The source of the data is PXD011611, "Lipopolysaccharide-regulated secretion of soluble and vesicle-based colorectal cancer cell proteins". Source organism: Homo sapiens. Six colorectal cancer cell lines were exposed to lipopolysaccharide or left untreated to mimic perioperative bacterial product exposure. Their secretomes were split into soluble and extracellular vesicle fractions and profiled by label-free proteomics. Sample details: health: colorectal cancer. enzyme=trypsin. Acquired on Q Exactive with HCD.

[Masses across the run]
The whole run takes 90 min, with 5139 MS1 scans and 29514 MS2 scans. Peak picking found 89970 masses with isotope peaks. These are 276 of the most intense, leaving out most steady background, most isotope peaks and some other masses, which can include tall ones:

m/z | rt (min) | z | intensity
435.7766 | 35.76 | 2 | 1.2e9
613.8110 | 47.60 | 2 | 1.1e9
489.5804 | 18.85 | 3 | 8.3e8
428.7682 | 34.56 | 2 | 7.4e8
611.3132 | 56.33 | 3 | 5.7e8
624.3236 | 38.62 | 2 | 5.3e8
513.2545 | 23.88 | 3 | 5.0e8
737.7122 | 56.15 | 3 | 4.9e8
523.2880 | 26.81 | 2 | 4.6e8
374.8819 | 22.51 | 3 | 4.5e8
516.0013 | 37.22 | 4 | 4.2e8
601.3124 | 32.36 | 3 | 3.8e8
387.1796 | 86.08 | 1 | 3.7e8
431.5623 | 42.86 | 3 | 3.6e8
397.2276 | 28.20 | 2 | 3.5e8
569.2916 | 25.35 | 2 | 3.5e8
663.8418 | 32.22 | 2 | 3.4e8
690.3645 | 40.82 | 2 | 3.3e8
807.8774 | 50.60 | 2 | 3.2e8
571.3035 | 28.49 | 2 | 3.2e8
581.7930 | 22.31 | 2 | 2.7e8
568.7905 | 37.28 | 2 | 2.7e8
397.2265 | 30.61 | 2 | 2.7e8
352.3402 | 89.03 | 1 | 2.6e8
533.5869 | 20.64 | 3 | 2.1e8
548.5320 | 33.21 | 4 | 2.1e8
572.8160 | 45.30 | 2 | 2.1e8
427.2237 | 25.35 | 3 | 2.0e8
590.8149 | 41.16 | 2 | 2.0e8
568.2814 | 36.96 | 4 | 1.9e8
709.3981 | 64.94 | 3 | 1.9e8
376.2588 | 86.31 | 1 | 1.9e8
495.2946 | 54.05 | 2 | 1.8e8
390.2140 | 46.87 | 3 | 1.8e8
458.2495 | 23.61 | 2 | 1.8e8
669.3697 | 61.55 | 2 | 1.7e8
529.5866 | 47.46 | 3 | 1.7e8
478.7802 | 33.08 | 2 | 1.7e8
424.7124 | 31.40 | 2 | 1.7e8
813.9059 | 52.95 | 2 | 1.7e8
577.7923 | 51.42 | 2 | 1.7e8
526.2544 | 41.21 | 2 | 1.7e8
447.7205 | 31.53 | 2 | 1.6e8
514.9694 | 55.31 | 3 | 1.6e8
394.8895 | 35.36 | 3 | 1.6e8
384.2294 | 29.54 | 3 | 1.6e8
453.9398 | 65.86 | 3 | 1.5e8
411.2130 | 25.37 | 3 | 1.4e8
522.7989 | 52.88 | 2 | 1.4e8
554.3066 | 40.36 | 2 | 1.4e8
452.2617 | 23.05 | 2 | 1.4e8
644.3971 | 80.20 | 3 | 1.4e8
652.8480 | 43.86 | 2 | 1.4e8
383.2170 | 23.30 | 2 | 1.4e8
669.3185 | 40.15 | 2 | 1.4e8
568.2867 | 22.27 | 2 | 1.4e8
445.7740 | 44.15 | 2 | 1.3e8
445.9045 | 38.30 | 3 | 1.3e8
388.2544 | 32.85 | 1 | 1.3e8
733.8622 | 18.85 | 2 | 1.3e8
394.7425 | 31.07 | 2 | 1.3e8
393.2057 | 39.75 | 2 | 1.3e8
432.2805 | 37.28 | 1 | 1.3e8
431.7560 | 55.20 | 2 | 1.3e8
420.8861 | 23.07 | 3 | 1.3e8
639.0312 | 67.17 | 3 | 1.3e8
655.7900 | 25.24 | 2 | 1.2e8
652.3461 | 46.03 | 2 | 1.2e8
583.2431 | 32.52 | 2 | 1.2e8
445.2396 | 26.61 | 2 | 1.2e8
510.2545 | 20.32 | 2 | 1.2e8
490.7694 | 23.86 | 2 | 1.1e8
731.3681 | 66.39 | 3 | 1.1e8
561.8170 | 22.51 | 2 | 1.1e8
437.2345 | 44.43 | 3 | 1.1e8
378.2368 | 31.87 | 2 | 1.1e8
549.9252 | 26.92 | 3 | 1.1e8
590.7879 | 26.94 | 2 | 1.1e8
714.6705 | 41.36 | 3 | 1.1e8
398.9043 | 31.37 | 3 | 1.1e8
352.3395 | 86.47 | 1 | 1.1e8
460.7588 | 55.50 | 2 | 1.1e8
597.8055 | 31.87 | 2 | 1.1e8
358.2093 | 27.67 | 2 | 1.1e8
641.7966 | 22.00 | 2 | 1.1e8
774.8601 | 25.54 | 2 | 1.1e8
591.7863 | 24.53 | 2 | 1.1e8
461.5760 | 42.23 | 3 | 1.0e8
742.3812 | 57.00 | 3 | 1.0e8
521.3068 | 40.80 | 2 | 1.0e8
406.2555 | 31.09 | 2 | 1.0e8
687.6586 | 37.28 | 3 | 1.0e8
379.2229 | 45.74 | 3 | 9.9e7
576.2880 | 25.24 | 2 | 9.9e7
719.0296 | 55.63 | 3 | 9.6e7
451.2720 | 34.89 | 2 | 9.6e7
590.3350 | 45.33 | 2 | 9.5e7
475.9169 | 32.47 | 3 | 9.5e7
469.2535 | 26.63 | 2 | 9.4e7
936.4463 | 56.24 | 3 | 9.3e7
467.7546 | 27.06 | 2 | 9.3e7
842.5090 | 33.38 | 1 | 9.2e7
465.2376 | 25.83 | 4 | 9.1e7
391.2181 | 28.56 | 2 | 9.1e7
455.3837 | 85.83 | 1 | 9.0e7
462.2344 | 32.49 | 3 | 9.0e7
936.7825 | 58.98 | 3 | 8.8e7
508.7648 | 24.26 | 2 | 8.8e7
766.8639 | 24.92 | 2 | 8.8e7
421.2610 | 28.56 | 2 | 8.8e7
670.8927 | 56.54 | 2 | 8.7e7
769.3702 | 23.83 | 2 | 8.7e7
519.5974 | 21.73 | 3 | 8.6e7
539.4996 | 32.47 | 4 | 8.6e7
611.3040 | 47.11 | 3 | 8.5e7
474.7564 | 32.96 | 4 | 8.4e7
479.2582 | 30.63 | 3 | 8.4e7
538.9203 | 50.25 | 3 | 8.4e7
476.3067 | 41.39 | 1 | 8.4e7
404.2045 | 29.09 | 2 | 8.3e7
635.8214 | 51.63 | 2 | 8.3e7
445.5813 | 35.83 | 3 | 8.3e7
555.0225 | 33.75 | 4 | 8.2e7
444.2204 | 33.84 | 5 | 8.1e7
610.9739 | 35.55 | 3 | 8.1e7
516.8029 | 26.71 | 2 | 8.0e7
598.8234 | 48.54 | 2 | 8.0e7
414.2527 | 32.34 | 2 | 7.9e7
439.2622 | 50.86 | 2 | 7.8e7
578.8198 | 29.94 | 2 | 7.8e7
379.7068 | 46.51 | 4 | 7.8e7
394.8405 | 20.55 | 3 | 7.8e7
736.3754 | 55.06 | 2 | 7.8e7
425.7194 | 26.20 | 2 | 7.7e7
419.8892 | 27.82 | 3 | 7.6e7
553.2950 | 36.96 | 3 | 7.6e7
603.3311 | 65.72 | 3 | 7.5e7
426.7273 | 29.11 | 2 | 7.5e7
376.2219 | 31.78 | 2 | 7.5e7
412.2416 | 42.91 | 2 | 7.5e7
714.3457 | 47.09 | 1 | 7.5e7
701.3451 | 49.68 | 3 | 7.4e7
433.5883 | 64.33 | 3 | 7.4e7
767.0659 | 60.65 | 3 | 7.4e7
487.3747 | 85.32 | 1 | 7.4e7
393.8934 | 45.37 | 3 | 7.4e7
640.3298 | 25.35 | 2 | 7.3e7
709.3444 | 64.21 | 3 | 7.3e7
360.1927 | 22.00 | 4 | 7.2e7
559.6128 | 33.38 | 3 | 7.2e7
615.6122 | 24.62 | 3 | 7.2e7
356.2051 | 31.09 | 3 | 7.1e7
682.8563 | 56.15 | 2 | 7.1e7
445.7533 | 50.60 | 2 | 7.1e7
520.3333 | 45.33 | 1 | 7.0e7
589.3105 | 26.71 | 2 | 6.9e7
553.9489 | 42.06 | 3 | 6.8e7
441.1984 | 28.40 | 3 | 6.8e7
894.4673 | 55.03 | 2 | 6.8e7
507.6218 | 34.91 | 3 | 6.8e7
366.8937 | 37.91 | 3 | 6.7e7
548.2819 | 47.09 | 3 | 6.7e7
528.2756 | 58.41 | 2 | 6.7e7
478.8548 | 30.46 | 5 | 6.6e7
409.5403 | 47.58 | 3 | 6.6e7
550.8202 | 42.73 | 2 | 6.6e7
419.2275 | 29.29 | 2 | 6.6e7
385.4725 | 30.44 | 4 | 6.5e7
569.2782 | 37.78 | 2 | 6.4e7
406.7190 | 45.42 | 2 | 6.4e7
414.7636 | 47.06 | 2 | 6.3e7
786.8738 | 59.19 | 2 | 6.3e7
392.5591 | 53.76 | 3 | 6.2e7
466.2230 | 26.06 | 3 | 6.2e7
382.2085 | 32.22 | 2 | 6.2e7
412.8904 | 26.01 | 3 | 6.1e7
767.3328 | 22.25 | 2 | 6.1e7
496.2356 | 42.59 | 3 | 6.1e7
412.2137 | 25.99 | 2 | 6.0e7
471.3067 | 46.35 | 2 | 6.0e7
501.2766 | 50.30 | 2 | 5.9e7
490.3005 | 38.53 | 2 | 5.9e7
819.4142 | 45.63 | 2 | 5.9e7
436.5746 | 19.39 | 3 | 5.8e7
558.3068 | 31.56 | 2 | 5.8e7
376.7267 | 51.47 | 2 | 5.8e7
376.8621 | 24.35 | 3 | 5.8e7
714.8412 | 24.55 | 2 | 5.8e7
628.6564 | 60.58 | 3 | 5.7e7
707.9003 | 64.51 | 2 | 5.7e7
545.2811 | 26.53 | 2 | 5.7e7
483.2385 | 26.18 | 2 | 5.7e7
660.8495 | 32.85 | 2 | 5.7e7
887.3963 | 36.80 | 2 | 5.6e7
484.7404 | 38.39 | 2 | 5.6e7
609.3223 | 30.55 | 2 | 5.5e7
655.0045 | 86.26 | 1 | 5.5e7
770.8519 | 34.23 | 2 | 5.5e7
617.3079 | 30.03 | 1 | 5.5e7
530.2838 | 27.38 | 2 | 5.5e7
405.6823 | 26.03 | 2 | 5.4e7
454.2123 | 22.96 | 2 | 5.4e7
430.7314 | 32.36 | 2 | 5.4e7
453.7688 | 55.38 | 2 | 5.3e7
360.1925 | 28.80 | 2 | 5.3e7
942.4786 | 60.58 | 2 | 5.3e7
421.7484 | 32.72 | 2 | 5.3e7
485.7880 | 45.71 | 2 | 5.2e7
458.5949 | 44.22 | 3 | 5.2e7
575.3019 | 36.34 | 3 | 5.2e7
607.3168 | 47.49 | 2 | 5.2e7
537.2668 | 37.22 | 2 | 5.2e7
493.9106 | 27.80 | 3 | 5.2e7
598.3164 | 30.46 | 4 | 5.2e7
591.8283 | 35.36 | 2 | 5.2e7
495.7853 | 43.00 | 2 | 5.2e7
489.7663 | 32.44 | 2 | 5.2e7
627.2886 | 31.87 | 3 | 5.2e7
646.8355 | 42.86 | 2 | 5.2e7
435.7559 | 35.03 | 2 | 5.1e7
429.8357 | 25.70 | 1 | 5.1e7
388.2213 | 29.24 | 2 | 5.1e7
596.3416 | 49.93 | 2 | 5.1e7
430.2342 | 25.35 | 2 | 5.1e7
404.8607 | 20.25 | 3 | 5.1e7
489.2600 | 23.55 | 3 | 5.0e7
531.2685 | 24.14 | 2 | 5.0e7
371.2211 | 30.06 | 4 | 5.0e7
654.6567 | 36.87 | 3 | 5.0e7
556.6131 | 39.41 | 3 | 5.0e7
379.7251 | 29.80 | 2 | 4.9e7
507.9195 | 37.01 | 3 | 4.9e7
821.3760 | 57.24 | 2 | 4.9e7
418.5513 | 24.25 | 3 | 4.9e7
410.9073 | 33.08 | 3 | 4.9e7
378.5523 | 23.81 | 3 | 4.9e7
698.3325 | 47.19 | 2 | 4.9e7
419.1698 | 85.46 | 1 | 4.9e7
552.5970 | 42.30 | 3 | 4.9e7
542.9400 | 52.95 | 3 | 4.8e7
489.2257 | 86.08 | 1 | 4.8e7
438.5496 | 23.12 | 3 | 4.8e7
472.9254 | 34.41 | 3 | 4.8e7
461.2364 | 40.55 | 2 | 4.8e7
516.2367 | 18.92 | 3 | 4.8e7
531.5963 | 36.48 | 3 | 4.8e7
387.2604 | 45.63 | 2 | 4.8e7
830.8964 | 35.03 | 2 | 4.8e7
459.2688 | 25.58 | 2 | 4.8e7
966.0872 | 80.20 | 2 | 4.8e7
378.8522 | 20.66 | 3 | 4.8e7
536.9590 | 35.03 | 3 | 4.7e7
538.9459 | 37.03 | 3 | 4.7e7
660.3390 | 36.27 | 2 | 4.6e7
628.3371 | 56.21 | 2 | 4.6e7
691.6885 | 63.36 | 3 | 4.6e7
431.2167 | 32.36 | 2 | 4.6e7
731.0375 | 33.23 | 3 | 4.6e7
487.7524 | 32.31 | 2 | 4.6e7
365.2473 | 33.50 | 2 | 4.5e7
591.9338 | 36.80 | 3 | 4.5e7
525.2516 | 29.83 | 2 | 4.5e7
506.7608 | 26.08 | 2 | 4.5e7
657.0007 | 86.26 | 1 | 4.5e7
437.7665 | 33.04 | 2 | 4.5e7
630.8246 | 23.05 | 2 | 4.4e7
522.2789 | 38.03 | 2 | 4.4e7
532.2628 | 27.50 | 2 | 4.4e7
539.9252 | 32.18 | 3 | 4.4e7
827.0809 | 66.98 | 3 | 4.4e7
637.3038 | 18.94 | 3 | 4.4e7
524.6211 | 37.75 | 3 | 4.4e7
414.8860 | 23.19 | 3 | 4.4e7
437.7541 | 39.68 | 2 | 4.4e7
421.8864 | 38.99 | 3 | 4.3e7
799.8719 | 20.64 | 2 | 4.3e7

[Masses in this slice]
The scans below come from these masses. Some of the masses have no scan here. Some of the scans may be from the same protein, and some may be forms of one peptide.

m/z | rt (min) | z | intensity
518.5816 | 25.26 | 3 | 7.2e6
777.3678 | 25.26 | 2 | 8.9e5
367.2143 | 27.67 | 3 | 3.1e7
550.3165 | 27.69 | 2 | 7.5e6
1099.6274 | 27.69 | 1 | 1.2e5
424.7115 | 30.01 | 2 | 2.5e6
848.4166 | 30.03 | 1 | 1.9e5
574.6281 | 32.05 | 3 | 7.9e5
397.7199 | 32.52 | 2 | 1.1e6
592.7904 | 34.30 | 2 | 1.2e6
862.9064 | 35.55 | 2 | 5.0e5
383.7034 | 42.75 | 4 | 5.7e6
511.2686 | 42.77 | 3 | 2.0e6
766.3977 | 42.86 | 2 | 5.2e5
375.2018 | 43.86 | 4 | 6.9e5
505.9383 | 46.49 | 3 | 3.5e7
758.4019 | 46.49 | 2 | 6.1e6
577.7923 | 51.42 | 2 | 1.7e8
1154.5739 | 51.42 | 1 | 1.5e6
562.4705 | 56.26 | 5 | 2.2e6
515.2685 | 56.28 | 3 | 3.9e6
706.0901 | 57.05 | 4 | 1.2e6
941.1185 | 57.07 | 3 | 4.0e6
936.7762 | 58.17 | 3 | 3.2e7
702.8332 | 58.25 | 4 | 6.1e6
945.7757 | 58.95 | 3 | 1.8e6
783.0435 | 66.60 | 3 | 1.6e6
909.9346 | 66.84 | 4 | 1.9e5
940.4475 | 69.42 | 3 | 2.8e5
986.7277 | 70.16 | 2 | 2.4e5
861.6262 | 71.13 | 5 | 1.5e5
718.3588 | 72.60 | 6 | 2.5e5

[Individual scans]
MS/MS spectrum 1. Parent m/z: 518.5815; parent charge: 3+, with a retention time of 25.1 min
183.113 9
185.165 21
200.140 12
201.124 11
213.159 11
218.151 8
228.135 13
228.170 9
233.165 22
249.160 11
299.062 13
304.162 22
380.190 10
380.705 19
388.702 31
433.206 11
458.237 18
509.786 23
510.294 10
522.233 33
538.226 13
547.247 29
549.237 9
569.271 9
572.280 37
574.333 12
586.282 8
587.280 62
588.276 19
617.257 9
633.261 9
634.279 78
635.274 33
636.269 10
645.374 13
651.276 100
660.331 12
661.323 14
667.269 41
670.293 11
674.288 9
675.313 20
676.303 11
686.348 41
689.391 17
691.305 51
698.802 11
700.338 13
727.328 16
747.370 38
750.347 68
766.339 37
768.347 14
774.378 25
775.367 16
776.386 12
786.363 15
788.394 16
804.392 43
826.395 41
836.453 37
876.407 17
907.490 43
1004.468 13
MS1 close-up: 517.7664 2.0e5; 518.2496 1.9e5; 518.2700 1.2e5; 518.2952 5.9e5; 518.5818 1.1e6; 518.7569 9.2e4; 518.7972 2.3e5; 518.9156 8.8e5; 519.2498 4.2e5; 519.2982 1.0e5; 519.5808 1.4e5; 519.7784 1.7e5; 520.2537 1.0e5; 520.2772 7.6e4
Ion assignments:
304.162	y2
522.233	y4
651.276	y5
750.347	y6
228.170	b2
691.305	b6
804.392	b7
458.237	y4-CH4SO
587.280	y5-CH4SO
633.261	y5-H2O
686.348	y6-CH4SO
674.288	b6-NH3
Top hit: VKEGM(diox)NIVEAM(ox)ER - 0.85

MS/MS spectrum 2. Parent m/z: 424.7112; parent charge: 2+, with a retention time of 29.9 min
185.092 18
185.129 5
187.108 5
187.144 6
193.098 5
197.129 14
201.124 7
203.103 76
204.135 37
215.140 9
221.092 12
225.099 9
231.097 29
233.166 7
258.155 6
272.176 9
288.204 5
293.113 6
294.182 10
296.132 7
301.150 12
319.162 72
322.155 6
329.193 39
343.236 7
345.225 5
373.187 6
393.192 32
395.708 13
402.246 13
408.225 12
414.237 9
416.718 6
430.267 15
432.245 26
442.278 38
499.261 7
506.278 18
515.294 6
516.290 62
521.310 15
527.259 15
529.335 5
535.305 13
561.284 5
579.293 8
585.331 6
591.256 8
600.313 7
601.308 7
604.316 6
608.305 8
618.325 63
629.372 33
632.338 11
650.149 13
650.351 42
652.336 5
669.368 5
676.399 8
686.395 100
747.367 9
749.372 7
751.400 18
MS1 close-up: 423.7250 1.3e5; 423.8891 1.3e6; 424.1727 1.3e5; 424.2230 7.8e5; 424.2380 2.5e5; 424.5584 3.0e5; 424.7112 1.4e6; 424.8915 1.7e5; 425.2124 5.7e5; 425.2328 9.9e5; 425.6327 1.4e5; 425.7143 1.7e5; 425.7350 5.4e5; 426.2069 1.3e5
Ion assignments:
204.135	y2
319.162	y3
432.245	y4
618.325	y5
747.367	y6
231.097	b2
187.108	y2-NH3
301.150	y3-H2O
414.237	y4-H2O
600.313	y5-H2O
203.103	a2
Top hit: TEWLDGK - 0.99

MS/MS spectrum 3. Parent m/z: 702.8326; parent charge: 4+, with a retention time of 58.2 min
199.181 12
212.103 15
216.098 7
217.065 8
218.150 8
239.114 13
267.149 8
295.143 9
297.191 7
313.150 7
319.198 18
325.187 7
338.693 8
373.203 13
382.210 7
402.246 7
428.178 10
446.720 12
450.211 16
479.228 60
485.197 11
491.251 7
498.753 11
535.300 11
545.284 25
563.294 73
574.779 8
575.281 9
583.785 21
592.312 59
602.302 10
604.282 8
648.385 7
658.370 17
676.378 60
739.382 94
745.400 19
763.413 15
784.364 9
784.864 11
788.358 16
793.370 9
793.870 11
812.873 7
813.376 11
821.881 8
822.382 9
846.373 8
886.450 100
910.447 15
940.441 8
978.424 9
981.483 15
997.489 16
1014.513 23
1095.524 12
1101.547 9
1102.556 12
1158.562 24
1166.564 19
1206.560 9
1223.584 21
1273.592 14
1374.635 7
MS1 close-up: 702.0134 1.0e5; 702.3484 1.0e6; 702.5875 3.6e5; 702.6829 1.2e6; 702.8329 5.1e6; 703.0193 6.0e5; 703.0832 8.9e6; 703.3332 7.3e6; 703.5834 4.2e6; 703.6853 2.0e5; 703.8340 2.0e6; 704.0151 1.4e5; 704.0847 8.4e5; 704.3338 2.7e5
Ion assignments:
218.150	y2
319.198	y3
479.228	y4
592.312	y5
739.382	y6
886.450	y7
1014.513	y8
1101.547	y9
1158.562	y10
1273.592	y11
1374.635	y12
793.370	y14^2
821.881	y15^2
239.114	b2
450.211	b5
563.294	b6
676.378	b7
338.693	b7^2
763.413	b8
382.210	b8^2
910.447	b9
981.483	b10
1095.524	b11
1166.564	b12
583.785	b12^2
1223.584	b13
575.281	y5-NH3
997.489	y8-NH3
498.753	y8-H2O^2
784.364	y14-H2O^2
784.864	y14-NH3^2
812.873	y15-H2O^2
545.284	b6-H2O
658.370	b7-H2O
745.400	b8-H2O
373.203	b8-H2O^2
446.720	b9-H2O^2
574.779	b12-H2O^2
1206.560	b13-NH3
535.300	a6
648.385	a7
212.103	internal PN
216.098	internal NT
267.149	internal FF-CO
295.143	internal FF
313.150	internal PNT
325.187	internal GPGI
428.178	internal PNTN(deam)
485.197	internal PNTN(deam)G
793.870	y14^2 isotope
813.376	y15-H2O^2 isotope
822.382	y15^2 isotope
Top hit: HTGPGILSM(ox)ANAGPNTN(deam)GSQFFIC(cam)TAK - 0.98

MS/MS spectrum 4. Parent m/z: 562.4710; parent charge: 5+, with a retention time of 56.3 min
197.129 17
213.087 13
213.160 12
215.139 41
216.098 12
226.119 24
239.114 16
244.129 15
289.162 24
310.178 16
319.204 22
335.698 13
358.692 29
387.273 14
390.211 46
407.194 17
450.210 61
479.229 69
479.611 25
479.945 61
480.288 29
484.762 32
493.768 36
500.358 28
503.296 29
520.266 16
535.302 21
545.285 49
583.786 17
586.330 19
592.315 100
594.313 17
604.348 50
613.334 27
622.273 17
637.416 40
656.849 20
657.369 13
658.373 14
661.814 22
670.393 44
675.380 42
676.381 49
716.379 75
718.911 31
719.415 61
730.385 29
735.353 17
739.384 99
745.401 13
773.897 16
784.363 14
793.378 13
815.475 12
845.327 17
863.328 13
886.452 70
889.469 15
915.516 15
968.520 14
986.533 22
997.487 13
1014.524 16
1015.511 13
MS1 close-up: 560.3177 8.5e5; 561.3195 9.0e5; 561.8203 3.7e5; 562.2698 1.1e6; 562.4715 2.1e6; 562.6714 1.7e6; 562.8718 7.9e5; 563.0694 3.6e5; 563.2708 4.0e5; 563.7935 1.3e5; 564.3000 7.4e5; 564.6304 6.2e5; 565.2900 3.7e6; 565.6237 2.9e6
Ion assignments:
479.229	y4
592.315	y5
739.384	y6
886.452	y7
1014.524	y8
239.114	b2
450.210	b5
676.381	b7
583.786	b12^2
997.487	y8-NH3
735.353	y13-H2O^2
784.363	y14-NH3^2
545.285	b6-H2O
658.373	b7-H2O
745.401	b8-H2O
226.119	internal AGP
Top hit: HTGPGILSM(ox)ANAGPNTNGSQFFIC(cam)TAK at M+1 - 0.60; alternatively HTGPGILSM(ox)ANAGPNTN(deam)GSQFFIC(cam)TAK - 0.20; alternatively HTGPGILSM(ox)ANAGPN(deam)TNGSQFFIC(cam)TAK - 0.05
Either deamidation, or the instrument picked a heavier isotope.

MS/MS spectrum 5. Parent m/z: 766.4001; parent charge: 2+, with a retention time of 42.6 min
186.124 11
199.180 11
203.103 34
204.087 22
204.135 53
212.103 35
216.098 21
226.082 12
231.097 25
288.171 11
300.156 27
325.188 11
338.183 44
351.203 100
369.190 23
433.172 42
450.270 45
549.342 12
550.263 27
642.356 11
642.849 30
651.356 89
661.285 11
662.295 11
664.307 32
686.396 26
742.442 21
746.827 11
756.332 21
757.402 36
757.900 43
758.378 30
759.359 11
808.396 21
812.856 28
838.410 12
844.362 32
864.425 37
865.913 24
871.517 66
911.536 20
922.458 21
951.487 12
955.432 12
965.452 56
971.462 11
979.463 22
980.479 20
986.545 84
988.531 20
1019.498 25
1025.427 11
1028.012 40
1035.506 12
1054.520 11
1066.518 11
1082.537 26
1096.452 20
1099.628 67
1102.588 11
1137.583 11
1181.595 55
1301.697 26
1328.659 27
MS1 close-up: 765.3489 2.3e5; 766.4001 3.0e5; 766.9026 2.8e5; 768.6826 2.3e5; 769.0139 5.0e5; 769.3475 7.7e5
Against scan 2, the neutral mass is about 683.38 Da heavier. The peaks in common include scan 2's b2 and y2. Shifted by that mass: that scan's y5 to 1301.697 (y11 here).
Ion assignments:
204.135	y2
351.203	y3
450.270	y4
549.342	y5
686.396	y6
871.517	y8
986.545	y9
1099.628	y10
1301.697	y11
651.356	y11^2
231.097	b2
433.172	b3
661.285	b5
1082.537	b9
1181.595	b10
1328.659	b11
186.124	y2-H2O
642.356	y11-H2O^2
642.849	y11-NH3^2
965.452	b8-H2O
203.103	a2
757.402	precursor-H2O^2
757.900	precursor-H2O^2 isotope
Top hit: TEW(ox)LDGKHVVFGK - 0.90

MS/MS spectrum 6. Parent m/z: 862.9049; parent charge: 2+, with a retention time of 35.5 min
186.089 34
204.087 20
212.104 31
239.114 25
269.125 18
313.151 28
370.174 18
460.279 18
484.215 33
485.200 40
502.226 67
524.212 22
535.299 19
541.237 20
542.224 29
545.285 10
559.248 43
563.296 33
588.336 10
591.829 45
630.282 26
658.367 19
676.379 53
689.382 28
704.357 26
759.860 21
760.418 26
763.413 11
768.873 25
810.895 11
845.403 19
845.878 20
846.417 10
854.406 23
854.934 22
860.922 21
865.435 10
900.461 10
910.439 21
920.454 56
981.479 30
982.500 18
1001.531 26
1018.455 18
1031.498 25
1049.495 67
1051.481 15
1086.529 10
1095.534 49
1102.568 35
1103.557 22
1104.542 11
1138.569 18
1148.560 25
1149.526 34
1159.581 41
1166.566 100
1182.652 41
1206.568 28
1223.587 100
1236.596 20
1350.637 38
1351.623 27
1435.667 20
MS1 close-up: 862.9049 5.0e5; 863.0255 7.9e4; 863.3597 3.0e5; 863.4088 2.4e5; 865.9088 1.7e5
Relative to scan 3, the neutral mass is about 1083.51 Da lighter. Recurring here: scan 3's b6, b7, b8, b9, b10, b11, b12 and b13.
Ion assignments:
502.226	y5
559.248	y6
630.282	y7
239.114	b2
563.296	b6
676.379	b7
763.413	b8
910.439	b9
981.479	b10
1095.534	b11
1166.566	b12
1223.587	b13
484.215	y5-H2O
485.200	y5-NH3
541.237	y6-H2O
542.224	y6-NH3
545.285	b6-H2O
658.367	b7-H2O
1102.568	b12-CH4SO
1148.560	b12-H2O
1149.526	b12-NH3
1159.581	b13-CH4SO
1206.568	b13-NH3
759.860	b16-NH3^2
535.299	a6
1138.569	a12
186.089	internal AN
212.104	internal PN
269.125	internal GPN
313.151	internal PNT
370.174	internal GPNT
Top hit: HTGPGILSM(ox)ANAGPNTNG - 0.99

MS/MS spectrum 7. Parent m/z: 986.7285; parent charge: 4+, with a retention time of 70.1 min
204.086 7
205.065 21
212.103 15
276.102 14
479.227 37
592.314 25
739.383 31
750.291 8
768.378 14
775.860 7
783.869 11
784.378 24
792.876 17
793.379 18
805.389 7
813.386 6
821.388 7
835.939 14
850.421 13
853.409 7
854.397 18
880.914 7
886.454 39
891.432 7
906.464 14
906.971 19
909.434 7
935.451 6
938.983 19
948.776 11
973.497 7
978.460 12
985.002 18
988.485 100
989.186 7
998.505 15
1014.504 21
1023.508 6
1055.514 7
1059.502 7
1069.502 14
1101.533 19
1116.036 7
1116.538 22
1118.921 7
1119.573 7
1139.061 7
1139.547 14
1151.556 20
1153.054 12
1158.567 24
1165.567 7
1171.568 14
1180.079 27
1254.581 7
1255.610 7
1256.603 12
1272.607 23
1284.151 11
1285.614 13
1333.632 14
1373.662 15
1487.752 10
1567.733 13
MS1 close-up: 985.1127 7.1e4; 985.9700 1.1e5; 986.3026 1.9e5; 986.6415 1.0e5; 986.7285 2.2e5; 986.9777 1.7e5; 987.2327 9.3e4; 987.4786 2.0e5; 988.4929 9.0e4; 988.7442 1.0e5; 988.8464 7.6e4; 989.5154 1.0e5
Ion assignments:
479.227	y4
592.314	y5
739.383	y6
886.454	y7
1014.504	y8
1101.533	y9
1158.567	y10
1272.607	y11
1373.662	y12
792.876	y14^2
821.388	y15^2
1256.603	y24^2
793.379	b14^2
906.464	b16^2
1023.508	b18^2
1116.036	b20^2
1151.556	b21^2
1180.079	b22^2
1285.614	b24^2
1254.581	y11-H2O
783.869	y14-H2O^2
1255.610	b10-H2O
1567.733	b14-H2O
784.378	b14-H2O^2
1171.568	b22-NH3^2
212.103	internal PN
906.971	b16^2 isotope
1116.538	b20^2 isotope
Top hit: FEDENFILKHTGPGILSM(ox)ANAGPNTNGSQFFIC(cam)TAK at M+1 - 0.85

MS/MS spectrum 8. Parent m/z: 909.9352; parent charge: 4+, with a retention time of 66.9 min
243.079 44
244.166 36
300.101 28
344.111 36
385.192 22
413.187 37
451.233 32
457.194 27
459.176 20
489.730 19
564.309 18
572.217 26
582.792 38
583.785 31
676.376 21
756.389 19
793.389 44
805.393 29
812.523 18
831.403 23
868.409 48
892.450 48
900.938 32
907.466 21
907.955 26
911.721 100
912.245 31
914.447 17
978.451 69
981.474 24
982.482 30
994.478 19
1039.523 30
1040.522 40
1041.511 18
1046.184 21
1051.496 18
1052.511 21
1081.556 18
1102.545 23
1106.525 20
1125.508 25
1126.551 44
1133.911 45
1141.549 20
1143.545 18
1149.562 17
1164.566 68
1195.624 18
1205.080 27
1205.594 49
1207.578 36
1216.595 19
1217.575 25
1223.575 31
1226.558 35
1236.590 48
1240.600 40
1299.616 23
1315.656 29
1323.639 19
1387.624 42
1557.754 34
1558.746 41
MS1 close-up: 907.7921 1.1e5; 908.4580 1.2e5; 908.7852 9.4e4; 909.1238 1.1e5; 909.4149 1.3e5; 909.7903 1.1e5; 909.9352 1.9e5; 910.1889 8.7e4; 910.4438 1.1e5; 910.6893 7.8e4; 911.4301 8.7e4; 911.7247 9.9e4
Compared with scan 6, this peptide measures about 1911.92 Da heavier. Shared peaks include scan 6's b7, b10 and b13.
Ion assignments:
994.478	y17^2
1051.496	y18^2
1207.578	y21^2
805.393	y21^3
676.376	b7
981.474	b10
583.785	b12^2
1223.575	b13
831.403	y7-NH3
892.450	b9-H2O
1205.594	b13-H2O
982.482	b10 isotope
Top hit: HTGPGILSM(ox)ANAGPNTNGSQFFIC(cam)TAKTEWLDGK - 0.60

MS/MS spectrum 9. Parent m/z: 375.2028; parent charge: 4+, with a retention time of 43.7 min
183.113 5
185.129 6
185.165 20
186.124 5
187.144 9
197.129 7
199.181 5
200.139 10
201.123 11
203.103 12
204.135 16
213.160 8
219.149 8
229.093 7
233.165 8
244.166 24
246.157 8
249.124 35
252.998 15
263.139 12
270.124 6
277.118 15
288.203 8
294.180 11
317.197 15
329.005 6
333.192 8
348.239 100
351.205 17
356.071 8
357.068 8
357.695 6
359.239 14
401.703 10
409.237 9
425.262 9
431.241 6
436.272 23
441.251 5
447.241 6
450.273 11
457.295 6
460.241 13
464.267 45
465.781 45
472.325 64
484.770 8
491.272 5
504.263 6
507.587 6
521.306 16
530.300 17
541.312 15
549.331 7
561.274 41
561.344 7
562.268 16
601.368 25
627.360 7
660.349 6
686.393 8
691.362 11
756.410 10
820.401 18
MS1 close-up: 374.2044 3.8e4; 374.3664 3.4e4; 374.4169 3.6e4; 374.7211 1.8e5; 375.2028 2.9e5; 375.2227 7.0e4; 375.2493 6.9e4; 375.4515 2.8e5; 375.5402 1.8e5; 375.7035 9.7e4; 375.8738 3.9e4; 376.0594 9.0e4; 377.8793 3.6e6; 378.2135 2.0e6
Ion assignments:
204.135	y2
351.205	y3
450.273	y4
549.331	y5
686.393	y6
484.770	y9^2
541.312	y10^2
186.124	y2-H2O
333.192	y3-H2O
203.103	a2
Top hit: TEWLD(-h2o)GKHVVFGK - 0.40

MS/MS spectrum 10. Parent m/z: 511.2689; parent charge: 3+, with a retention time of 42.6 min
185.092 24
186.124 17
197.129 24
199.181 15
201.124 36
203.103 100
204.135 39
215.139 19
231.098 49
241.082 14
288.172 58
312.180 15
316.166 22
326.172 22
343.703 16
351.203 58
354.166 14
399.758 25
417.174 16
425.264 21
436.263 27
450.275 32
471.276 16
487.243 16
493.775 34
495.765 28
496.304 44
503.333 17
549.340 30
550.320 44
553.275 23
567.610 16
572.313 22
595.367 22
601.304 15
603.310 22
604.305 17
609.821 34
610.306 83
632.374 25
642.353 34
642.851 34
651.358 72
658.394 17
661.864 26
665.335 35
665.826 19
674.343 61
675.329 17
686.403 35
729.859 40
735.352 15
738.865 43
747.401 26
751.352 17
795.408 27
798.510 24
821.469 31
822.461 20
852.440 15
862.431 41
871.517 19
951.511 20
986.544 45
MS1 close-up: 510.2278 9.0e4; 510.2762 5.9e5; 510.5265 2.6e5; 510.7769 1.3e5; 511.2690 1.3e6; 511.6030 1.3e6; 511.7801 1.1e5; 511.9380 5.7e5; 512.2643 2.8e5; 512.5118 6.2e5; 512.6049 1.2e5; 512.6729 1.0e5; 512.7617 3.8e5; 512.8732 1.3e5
Same neutral mass as scan 5, in a different charge state and at about the same time. Shared peaks include that scan's y2, y3, y4, y5, y6, y8, y9 and y11^2.
Ion assignments:
204.135	y2
351.203	y3
450.275	y4
549.340	y5
686.403	y6
343.703	y6^2
871.517	y8
436.263	y8^2
986.544	y9
493.775	y9^2
550.320	y10^2
651.358	y11^2
231.098	b2
186.124	y2-H2O
642.353	y11-H2O^2
203.103	a2
642.851	y11-H2O^2 isotope
Top hit: TEW(ox)LDGKHVVFGK - 0.75

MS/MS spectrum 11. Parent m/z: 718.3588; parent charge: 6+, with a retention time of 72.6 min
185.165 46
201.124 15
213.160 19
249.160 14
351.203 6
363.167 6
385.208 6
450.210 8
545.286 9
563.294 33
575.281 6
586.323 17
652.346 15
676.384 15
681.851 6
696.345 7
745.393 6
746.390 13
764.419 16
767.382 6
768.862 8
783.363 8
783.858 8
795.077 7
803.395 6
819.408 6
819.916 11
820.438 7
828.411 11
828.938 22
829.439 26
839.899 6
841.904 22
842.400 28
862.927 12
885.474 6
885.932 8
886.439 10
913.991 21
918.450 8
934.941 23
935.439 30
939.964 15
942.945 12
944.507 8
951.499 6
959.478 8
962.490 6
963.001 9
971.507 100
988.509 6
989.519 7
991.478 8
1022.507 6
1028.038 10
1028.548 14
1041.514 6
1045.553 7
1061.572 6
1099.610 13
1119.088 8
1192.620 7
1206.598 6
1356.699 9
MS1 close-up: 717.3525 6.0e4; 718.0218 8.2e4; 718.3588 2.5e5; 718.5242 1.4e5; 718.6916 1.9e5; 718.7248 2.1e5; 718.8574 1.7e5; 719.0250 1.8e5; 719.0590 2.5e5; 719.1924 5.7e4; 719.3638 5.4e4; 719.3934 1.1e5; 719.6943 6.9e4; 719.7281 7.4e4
Ion assignments:
351.203	y3
988.509	y17^2
795.077	y20^3
450.210	b5
563.294	b6
676.384	b7
545.286	b6-H2O
745.393	b8-H2O
746.390	b8-H2O isotope
Top hit: HTGPGILSM(ox)ANAGPNTNGSQFFIC(cam)TAKTEWLDGKHVVFGK at M+1 - 0.30; alternatively HTGPGILSM(ox)AN(deam)AGPNTNGSQFFIC(cam)TAKTEWLDGKHVVFGK - 0.10; alternatively HTGPGILSM(ox)ANAGPNTN(deam)GSQFFIC(cam)TAKTEWLDGKHVVFGK - 0.10; alternatively HTGPGILSM(ox)ANAGPN(deam)TNGSQFFIC(cam)TAKTEWLDGKHVVFGK - 0.05
Either deamidation, or the instrument picked a heavier isotope.

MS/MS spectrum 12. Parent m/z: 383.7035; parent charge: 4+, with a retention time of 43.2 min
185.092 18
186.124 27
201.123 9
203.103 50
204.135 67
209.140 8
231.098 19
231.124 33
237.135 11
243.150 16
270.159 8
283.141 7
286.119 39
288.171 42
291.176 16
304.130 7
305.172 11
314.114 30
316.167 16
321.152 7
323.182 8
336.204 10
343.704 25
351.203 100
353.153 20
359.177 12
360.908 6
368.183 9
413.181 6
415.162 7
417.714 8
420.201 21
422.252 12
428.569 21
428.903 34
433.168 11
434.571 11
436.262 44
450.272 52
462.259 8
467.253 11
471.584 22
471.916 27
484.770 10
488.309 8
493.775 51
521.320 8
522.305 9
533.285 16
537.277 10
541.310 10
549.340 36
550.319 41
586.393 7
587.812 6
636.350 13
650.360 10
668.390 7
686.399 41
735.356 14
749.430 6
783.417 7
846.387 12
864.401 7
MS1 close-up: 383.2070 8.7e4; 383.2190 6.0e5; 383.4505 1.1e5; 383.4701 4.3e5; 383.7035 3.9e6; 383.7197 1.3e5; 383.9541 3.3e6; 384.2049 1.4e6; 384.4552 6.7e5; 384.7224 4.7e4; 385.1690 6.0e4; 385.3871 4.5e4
The same neutral mass as scan 5, at another charge. Recurring here: that scan's b2, b3, y2, y3, y4, y5 and y6.
Ion assignments:
204.135	y2
351.203	y3
450.272	y4
549.340	y5
686.399	y6
343.704	y6^2
436.262	y8^2
291.176	y8^3
493.775	y9^2
550.319	y10^2
434.571	y11^3
231.098	b2
433.168	b3
186.124	y2-H2O
484.770	y9-H2O^2
541.310	y10-H2O^2
415.162	b3-H2O
203.103	a2
209.140	internal HV-CO
237.135	internal HV
288.171	internal W(ox)L-CO
316.167	internal W(ox)L
323.182	internal GKH
336.204	internal HVV
422.252	internal GKHV
Top hit: TEW(ox)LDGKHVVFGK - 0.90

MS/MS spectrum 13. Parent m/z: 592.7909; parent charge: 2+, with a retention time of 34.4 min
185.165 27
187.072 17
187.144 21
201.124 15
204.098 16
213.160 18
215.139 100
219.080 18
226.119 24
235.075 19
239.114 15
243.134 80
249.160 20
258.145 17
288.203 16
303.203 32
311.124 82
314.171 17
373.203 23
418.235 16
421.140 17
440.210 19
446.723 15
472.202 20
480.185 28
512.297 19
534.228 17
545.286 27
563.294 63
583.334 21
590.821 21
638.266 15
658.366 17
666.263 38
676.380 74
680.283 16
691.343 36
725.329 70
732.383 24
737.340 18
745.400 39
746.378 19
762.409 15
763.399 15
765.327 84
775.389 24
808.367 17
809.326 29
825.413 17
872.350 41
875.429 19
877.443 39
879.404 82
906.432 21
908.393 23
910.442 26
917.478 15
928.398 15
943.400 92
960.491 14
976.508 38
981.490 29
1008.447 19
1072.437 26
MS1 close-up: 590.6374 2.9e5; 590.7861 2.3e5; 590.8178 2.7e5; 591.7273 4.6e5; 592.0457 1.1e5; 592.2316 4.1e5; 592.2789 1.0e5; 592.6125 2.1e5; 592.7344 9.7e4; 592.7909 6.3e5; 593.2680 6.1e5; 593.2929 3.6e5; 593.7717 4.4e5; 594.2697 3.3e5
Against scan 6, the neutral mass is about 540.23 Da lighter. The peaks in common include that scan's b2, b6, b7, b9 and b10.
Ion assignments:
204.098	y2
239.114	b2
563.294	b6
676.380	b7
910.442	b9
981.490	b10
187.072	y2-NH3
545.286	b6-H2O
658.366	b7-H2O
745.400	b8-H2O
373.203	b8-H2O^2
446.723	b9-H2O^2
Top hit: HTGPGILSM(ox)ANA - 0.99

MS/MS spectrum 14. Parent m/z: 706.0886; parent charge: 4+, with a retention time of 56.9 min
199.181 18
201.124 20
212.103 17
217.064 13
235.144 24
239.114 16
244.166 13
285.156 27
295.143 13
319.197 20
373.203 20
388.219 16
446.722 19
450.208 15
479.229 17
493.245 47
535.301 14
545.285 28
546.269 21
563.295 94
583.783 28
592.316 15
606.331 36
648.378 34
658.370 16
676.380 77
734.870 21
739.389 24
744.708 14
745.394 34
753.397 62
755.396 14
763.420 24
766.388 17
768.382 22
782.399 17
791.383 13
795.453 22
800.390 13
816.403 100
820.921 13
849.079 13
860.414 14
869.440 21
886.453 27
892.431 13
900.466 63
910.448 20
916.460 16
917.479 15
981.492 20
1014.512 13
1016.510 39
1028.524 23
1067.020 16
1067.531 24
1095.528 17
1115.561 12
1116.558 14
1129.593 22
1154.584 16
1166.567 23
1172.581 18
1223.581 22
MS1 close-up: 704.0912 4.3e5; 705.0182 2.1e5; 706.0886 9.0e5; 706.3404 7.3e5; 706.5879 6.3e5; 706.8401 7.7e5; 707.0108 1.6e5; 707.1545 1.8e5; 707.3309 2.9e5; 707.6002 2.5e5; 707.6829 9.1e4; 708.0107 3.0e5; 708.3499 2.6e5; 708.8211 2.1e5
Against scan 3, the neutral mass is about 13.02 Da heavier. The peaks in common include scan 3's b8, b9, b10, b11, b12, b12^2, b13 and y3.
Ion assignments:
319.197	y3
493.245	y4
606.331	y5
753.397	y6
900.466	y7
1028.524	y8
1115.561	y9
1172.581	y10
239.114	b2
450.208	b5
563.295	b6
676.380	b7
763.420	b8
910.448	b9
981.492	b10
1095.528	b11
1166.567	b12
583.783	b12^2
1223.581	b13
201.124	y2-NH3
791.383	y14-NH3^2
545.285	b6-H2O
658.370	b7-H2O
745.394	b8-H2O
373.203	b8-H2O^2
892.431	b9-H2O
446.722	b9-H2O^2
535.301	a6
1067.531	a11
212.103	internal PN
295.143	internal FF
1116.558	y9 isotope
Top hit: HTGPGILSM(ox)ANAGPNTNGSQFFIC(pam)TAK - 0.90

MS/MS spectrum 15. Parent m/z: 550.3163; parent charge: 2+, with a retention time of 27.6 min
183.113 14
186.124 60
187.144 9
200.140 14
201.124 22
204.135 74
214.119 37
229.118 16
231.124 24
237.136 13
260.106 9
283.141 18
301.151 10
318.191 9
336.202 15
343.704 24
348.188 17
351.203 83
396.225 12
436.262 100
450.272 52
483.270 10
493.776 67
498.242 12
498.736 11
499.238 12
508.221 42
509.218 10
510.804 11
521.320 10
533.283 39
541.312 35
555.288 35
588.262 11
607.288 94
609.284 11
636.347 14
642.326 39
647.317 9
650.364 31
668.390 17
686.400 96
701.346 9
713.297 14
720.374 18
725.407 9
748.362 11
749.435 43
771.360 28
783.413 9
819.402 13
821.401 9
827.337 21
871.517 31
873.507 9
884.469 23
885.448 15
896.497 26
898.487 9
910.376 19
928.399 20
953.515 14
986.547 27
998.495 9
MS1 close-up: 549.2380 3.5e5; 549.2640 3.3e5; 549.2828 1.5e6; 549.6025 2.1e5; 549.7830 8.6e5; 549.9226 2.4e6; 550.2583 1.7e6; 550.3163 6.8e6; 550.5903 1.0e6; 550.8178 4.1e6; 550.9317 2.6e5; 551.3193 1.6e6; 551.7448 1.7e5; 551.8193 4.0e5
Against scan 12, the neutral mass is about 432.17 Da lighter. Shared peaks include that scan's y2, y3, y4, y6, y6^2, y8^2 and y9^2.
Ion assignments:
204.135	y2
351.203	y3
450.272	y4
686.400	y6
343.704	y6^2
871.517	y8
436.262	y8^2
986.547	y9
493.776	y9^2
229.118	b2
650.364	b6
749.435	b7
896.497	b8
953.515	b9
186.124	y2-H2O
396.225	b4-H2O
533.283	b5-H2O
201.124	a2
541.312	precursor-H2O^2
237.136	internal HV
301.151	internal DGK
336.202	internal HVV
483.270	internal HVVF
Top hit: LDGKHVVFGK - 0.99

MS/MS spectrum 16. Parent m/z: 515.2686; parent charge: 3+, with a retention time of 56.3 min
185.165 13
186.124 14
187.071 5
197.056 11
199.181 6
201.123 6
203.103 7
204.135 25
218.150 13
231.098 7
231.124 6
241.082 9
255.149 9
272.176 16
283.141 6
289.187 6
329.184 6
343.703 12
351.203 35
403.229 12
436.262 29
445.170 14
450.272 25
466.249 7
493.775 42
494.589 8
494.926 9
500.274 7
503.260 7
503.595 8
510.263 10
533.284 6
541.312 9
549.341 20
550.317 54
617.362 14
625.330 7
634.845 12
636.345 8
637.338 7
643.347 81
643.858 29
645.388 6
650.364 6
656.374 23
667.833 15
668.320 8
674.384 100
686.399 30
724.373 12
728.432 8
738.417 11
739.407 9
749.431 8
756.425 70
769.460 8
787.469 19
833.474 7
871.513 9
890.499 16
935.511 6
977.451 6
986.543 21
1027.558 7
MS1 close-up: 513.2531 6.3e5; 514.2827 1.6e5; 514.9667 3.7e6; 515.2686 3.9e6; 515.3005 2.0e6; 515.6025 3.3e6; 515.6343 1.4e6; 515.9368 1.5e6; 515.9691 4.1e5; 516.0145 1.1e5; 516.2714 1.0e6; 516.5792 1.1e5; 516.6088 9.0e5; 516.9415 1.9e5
Relative to scan 5, the neutral mass is about 12.00 Da heavier. The peaks in common include that scan's y2, y3, y4, y5, y6, y8 and y9. Moved by the same mass: scan 5's b3 to 445.170.
Ion assignments:
204.135	y2
351.203	y3
450.272	y4
549.341	y5
686.399	y6
343.703	y6^2
871.513	y8
436.262	y8^2
986.543	y9
493.775	y9^2
550.317	y10^2
445.170	b3
186.124	y2-H2O
541.312	y10-H2O^2
634.845	y11-NH3^2
241.082	b2-H2O
977.451	b8-H2O
231.098	a2
Top hit: (fo)-TEWLDGKHVVFGK - 0.55; alternatively T(fo)EWLDGKHVVFGK - 0.30
The fragments leave the site open.

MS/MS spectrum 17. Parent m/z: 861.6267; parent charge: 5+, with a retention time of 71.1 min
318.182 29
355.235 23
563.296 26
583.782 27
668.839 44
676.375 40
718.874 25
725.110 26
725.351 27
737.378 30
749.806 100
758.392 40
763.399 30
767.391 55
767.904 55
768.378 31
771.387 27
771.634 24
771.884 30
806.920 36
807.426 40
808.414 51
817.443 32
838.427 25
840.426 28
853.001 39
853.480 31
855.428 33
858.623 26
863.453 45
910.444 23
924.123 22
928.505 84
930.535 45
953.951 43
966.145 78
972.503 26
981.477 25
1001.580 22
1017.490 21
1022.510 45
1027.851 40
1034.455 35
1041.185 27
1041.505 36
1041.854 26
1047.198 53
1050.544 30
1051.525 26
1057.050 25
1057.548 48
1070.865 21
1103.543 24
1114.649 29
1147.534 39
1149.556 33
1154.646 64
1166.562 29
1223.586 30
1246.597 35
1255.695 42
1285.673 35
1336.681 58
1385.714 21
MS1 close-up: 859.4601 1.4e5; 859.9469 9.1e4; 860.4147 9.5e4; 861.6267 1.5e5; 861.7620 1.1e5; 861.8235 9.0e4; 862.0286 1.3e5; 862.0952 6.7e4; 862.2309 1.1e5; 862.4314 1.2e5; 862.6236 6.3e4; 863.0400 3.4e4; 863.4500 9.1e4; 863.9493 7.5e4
Relative to scan 6, the neutral mass is about 2579.30 Da heavier. Recurring here: that scan's b6, b7, b8, b9, b10, b12 and b13.
Ion assignments:
758.392	y13^2
1027.851	y27^3
563.296	b6
676.375	b7
763.399	b8
910.444	b9
981.477	b10
1166.562	b12
583.782	b12^2
1223.586	b13
768.378	b16^2
1149.556	b12-NH3
Top hit: HTGPGILSM(ox)ANAGPNTNGSQFFIC(cam)TAKTEWLDGKHVVFGK - 0.60

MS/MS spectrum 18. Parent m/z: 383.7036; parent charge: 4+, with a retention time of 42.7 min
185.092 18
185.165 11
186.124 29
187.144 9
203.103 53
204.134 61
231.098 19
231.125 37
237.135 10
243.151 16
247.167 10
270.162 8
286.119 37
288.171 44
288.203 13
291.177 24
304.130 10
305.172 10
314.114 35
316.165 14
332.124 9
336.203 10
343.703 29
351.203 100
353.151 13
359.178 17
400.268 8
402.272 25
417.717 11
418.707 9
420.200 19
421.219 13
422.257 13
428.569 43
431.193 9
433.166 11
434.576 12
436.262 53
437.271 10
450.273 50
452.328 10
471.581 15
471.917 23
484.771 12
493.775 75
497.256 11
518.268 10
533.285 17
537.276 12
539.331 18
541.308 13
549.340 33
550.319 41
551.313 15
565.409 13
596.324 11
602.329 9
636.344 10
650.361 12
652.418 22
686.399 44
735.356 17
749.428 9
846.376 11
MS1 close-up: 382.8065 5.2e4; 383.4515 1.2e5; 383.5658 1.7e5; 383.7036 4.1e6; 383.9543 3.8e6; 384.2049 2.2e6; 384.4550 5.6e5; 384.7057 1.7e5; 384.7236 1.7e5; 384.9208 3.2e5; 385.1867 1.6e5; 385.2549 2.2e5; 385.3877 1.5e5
Same neutral mass as scan 5, in a different charge state and at about the same time. Recurring here: scan 5's b2, y2, y3, y4, y5 and y6.
Ion assignments:
204.134	y2
351.203	y3
450.273	y4
549.340	y5
686.399	y6
343.703	y6^2
436.262	y8^2
291.177	y8^3
493.775	y9^2
550.319	y10^2
434.576	y11^3
231.098	b2
186.124	y2-H2O
484.771	y9-H2O^2
541.308	y10-H2O^2
203.103	a2
237.135	internal HV
288.171	internal W(ox)L-CO
304.130	internal EW(ox)-CO
314.114	internal EW(ox)-H2O
316.165	internal W(ox)L
332.124	internal EW(ox)
336.203	internal HVV
431.193	internal W(ox)LD
Top hit: TEW(ox)LDGKHVVFGK - 0.90

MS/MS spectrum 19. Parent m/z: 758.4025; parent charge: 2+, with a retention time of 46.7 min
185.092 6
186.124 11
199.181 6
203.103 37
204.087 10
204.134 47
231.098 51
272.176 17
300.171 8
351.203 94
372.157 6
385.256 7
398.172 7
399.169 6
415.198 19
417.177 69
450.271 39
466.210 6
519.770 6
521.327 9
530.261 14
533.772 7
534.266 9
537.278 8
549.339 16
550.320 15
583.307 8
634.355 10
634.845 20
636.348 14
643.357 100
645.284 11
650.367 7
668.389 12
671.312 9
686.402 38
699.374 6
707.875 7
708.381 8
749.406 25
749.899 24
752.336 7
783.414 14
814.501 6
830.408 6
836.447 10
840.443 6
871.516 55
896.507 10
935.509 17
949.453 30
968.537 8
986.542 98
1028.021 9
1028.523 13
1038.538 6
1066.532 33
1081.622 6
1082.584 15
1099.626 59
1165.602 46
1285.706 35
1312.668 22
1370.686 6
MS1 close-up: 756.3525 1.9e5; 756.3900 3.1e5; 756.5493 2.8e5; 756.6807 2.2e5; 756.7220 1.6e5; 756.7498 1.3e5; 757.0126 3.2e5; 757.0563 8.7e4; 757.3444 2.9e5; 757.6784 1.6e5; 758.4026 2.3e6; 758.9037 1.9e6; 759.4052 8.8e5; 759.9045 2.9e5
Relative to scan 12, this peptide measures about 15.99 Da lighter. The peaks in common include scan 12's b2, y2, y3, y4, y5, y6 and y10^2. Moved by the same mass: scan 12's b3 to 417.177.
Ion assignments:
204.134	y2
351.203	y3
450.271	y4
549.339	y5
686.402	y6
814.501	y7
871.516	y8
986.542	y9
1099.626	y10
550.320	y10^2
1285.706	y11
643.357	y11^2
707.875	y12^2
231.098	b2
417.177	b3
530.261	b4
645.284	b5
830.408	b7
1066.532	b9
533.772	b9^2
1165.602	b10
583.307	b10^2
1312.668	b11
186.124	y2-H2O
968.537	y9-H2O
1081.622	y10-H2O
634.355	y11-H2O^2
634.845	y11-NH3^2
399.169	b3-H2O
949.453	b8-H2O
203.103	a2
1038.538	a9
272.176	internal WL-CO
300.171	internal WL
415.198	internal WLD
708.381	y12^2 isotope
Top hit: TEWLDGKHVVFGK - 0.99

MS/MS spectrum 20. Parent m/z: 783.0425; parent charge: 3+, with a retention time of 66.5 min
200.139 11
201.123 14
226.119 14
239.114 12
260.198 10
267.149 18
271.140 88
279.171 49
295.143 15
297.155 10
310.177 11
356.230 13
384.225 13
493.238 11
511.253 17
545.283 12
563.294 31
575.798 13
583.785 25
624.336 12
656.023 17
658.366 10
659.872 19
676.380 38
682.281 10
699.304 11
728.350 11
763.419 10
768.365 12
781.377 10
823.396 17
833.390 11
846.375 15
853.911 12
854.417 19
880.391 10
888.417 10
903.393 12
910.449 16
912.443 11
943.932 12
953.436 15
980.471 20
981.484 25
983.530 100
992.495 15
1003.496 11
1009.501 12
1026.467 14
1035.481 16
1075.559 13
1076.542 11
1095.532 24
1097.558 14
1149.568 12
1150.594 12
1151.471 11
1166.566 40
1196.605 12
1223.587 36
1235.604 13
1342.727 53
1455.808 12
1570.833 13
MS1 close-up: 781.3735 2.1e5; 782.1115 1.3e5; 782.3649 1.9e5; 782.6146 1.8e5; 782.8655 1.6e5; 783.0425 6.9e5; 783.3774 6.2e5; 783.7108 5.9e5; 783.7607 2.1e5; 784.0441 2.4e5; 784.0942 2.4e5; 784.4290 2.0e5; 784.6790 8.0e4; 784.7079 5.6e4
Against scan 6, the neutral mass is about 622.31 Da heavier. Shared peaks include that scan's b6, b7, b8, b9, b10, b11, b12 and b13.
Ion assignments:
279.171	y2
239.114	b2
563.294	b6
676.380	b7
763.419	b8
910.449	b9
981.484	b10
1095.532	b11
1166.566	b12
583.785	b12^2
1223.587	b13
768.365	b16^2
853.911	b18^2
545.283	b6-H2O
658.366	b7-H2O
888.417	b19-H2O^2
1026.467	b21-NH3^2
226.119	internal AGP
854.417	b18^2 isotope
Top hit: HTGPGILSM(ox)ANAGPNTNGSQFFI - 0.99

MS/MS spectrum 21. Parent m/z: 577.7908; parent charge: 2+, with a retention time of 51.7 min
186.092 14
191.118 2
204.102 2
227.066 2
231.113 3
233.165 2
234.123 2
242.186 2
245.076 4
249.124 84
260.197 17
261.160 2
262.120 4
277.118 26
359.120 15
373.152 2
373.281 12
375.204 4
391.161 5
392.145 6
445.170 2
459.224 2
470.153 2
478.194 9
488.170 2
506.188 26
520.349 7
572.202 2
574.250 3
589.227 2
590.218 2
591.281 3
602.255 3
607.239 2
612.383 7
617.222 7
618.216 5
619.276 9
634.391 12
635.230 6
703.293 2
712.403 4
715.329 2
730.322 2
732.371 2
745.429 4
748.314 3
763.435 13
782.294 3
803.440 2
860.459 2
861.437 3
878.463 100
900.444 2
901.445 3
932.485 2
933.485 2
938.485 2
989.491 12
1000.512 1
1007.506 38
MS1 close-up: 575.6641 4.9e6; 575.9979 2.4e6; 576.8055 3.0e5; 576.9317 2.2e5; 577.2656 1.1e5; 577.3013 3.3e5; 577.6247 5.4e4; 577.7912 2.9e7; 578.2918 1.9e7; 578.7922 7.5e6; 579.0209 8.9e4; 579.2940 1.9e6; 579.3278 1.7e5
Ion assignments:
260.197	y2
373.281	y3
520.349	y4
634.391	y5
763.435	y6
878.463	y7
1007.506	y8
277.118	b2
392.145	b3
635.230	b5
782.294	b6
242.186	y2-H2O
745.429	y6-H2O
860.459	y7-H2O
861.437	y7-NH3
989.491	y8-H2O
617.222	b5-H2O
249.124	a2
607.239	a5
227.066	internal ED-H2O
233.165	internal FI-CO
234.123	internal NF-CO
245.076	internal ED
261.160	internal FI
262.120	internal NF
359.120	internal DEN
373.152	internal ENF-H2O
375.204	internal NFI
391.161	internal ENF
506.188	internal DENF
Top hit: FEDENFILK - 0.99

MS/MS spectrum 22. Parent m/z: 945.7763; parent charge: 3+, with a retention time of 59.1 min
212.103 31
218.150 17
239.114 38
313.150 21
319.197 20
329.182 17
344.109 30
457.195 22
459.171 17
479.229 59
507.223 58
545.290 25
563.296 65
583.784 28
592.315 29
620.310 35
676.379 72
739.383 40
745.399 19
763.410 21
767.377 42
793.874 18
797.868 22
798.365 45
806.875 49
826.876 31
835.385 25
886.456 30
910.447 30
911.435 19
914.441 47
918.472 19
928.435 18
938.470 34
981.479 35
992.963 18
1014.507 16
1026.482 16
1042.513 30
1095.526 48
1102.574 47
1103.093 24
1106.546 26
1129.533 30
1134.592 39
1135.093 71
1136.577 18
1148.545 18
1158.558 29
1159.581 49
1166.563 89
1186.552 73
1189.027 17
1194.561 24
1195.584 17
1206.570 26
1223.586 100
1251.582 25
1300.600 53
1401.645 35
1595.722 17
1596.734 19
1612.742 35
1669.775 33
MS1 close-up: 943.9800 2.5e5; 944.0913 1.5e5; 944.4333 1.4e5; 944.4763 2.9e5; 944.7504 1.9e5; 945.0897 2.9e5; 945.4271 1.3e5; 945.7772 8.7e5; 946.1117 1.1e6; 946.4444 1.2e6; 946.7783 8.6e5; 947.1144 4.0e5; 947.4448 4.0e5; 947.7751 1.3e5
Relative to scan 14, this peptide measures about 13.98 Da heavier. Shared peaks include scan 14's b8, b9, b10, b11, b12, b12^2, b13 and y3. Shifted by that mass: that scan's y9 to 1129.533, y10 to 1186.552.
Ion assignments:
218.150	y2
319.197	y3
479.229	y4
592.315	y5
739.383	y6
886.456	y7
1014.507	y8
1129.533	y9
1186.552	y10
1300.600	y11
1401.645	y12
1612.742	y14
806.875	y14^2
1669.775	y15
835.385	y15^2
239.114	b2
563.296	b6
676.379	b7
763.410	b8
910.447	b9
981.479	b10
1095.526	b11
1166.563	b12
583.784	b12^2
1223.586	b13
1595.722	y14-NH3
797.868	y14-H2O^2
798.365	y14-NH3^2
826.876	y15-NH3^2
745.399	b8-H2O
1148.545	b12-H2O
1159.581	b13-CH4SO
1195.584	a13
212.103	internal PN
313.150	internal PNT
1596.734	y14-NH3 isotope
Top hit: HTGPGILSM(ox)ANAGPNTNGS(fo)QFFIC(cam)TAK - 0.80

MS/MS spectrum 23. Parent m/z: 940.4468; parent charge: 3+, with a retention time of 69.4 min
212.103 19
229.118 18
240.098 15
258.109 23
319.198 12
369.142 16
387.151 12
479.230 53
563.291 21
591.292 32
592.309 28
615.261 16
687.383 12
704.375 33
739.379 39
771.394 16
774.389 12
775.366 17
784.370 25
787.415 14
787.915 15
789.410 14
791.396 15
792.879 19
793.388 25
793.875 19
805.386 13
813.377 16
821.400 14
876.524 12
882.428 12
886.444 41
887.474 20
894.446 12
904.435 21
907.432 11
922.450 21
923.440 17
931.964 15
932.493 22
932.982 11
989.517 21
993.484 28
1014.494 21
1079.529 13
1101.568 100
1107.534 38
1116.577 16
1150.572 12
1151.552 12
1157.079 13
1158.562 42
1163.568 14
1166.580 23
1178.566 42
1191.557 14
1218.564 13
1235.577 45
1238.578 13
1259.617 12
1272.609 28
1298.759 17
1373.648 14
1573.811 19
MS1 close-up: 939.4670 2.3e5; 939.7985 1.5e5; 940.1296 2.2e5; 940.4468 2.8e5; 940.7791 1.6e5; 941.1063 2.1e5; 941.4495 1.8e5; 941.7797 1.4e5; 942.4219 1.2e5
Relative to scan 3, this peptide measures about 11.02 Da heavier. Shared peaks include scan 3's y3, y4, y5, y6, y7, y8 and y10.
Ion assignments:
319.198	y3
479.230	y4
592.309	y5
739.379	y6
886.444	y7
1014.494	y8
1158.562	y10
1272.609	y11
1373.648	y12
792.879	y14^2
821.400	y15^2
591.292	b6
704.375	b7
791.396	b8
922.450	b9
993.484	b10
1107.534	b11
1178.566	b12
1235.577	b13
784.370	y14-NH3^2
1191.557	y23-NH3^2
904.435	b9-H2O
1218.564	b13-NH3
563.291	a6
894.446	a9
1079.529	a11
1150.572	a12
212.103	internal PN
793.388	y14^2 isotope
Top hit: HT(fo)GPGILSMANAGPNTNGSQFFIC(cam)TAK - 0.65

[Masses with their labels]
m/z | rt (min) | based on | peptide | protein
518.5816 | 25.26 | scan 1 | VKEGM(diox)NIVEAM(ox)ER | PPIA
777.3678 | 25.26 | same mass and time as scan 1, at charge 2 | VKEGM(diox)NIVEAM(ox)ER | PPIA
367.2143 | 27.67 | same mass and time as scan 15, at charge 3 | LDGKHVVFGK | PPIA (or a close relative)
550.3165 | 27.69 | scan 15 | LDGKHVVFGK | PPIA (or a close relative)
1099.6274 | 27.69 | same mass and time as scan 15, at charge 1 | LDGKHVVFGK | PPIA (or a close relative)
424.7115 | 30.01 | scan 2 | TEWLDGK | PPIA (or a close relative)
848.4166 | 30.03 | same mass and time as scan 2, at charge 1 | TEWLDGK | PPIA (or a close relative)
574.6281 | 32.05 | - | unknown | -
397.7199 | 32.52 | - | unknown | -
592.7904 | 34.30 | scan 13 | HTGPGILSM(ox)ANA | PPIA
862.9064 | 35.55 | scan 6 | HTGPGILSM(ox)ANAGPNTNG | PPIA
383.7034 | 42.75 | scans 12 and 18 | TEW(ox)LDGKHVVFGK | PPIA
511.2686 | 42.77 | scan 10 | TEW(ox)LDGKHVVFGK (uncertain) | PPIA, if the peptide is right
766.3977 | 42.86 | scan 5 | TEW(ox)LDGKHVVFGK | PPIA
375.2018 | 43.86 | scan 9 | TEWLD(-h2o)GKHVVFGK (only a guess) | PPIA, if the peptide is right
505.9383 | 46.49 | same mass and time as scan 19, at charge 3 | TEWLDGKHVVFGK | PPIA
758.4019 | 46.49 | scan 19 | TEWLDGKHVVFGK | PPIA
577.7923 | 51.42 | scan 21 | FEDENFILK | PPIA
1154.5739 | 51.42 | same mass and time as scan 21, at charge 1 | FEDENFILK | PPIA
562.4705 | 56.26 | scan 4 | HTGPGILSM(ox)ANAGPNTNGSQFFIC(cam)TAK at M+1 (uncertain) | PPIA
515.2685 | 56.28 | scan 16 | (fo)-TEWLDGKHVVFGK (site uncertain) | PPIA
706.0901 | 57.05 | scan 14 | HTGPGILSM(ox)ANAGPNTNGSQFFIC(pam)TAK | PPIA
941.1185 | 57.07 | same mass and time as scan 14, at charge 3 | HTGPGILSM(ox)ANAGPNTNGSQFFIC(pam)TAK | PPIA
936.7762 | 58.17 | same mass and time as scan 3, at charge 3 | HTGPGILSM(ox)ANAGPNTN(deam)GSQFFIC(cam)TAK | PPIA
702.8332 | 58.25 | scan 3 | HTGPGILSM(ox)ANAGPNTN(deam)GSQFFIC(cam)TAK | PPIA
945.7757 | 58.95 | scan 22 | HTGPGILSM(ox)ANAGPNTNGS(fo)QFFIC(cam)TAK (uncertain) | PPIA, if the peptide is right
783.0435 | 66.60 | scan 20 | HTGPGILSM(ox)ANAGPNTNGSQFFI | PPIA
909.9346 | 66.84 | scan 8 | HTGPGILSM(ox)ANAGPNTNGSQFFIC(cam)TAKTEWLDGK (uncertain) | PPIA, if the peptide is right
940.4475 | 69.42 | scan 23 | HT(fo)GPGILSMANAGPNTNGSQFFIC(cam)TAK (uncertain) | PPIA, if the peptide is right
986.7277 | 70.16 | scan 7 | FEDENFILKHTGPGILSM(ox)ANAGPNTNGSQFFIC(cam)TAK at M+1 | PPIA
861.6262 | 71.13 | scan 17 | HTGPGILSM(ox)ANAGPNTNGSQFFIC(cam)TAKTEWLDGKHVVFGK (uncertain) | PPIA, if the peptide is right
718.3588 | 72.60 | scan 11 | HTGPGILSM(ox)ANAGPNTNGSQFFIC(cam)TAKTEWLDGKHVVFGK at M+1 (only a guess) | PPIA, if the peptide is right

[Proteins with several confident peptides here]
- Scans 1, 2, 3, 4, 5, 6, 7, 12, 13, 14, 15, 16, 18, 19, 20 and 21: 10 peptides of Peptidyl-prolyl cis-trans isomerase A (PPIA, P62937). These scans cover residues 83-144 of its 165 residues. 2 of the peptides could also come from a close relative. Scans 8, 9, 10, 11, 17, 22 and 23 may belong here too.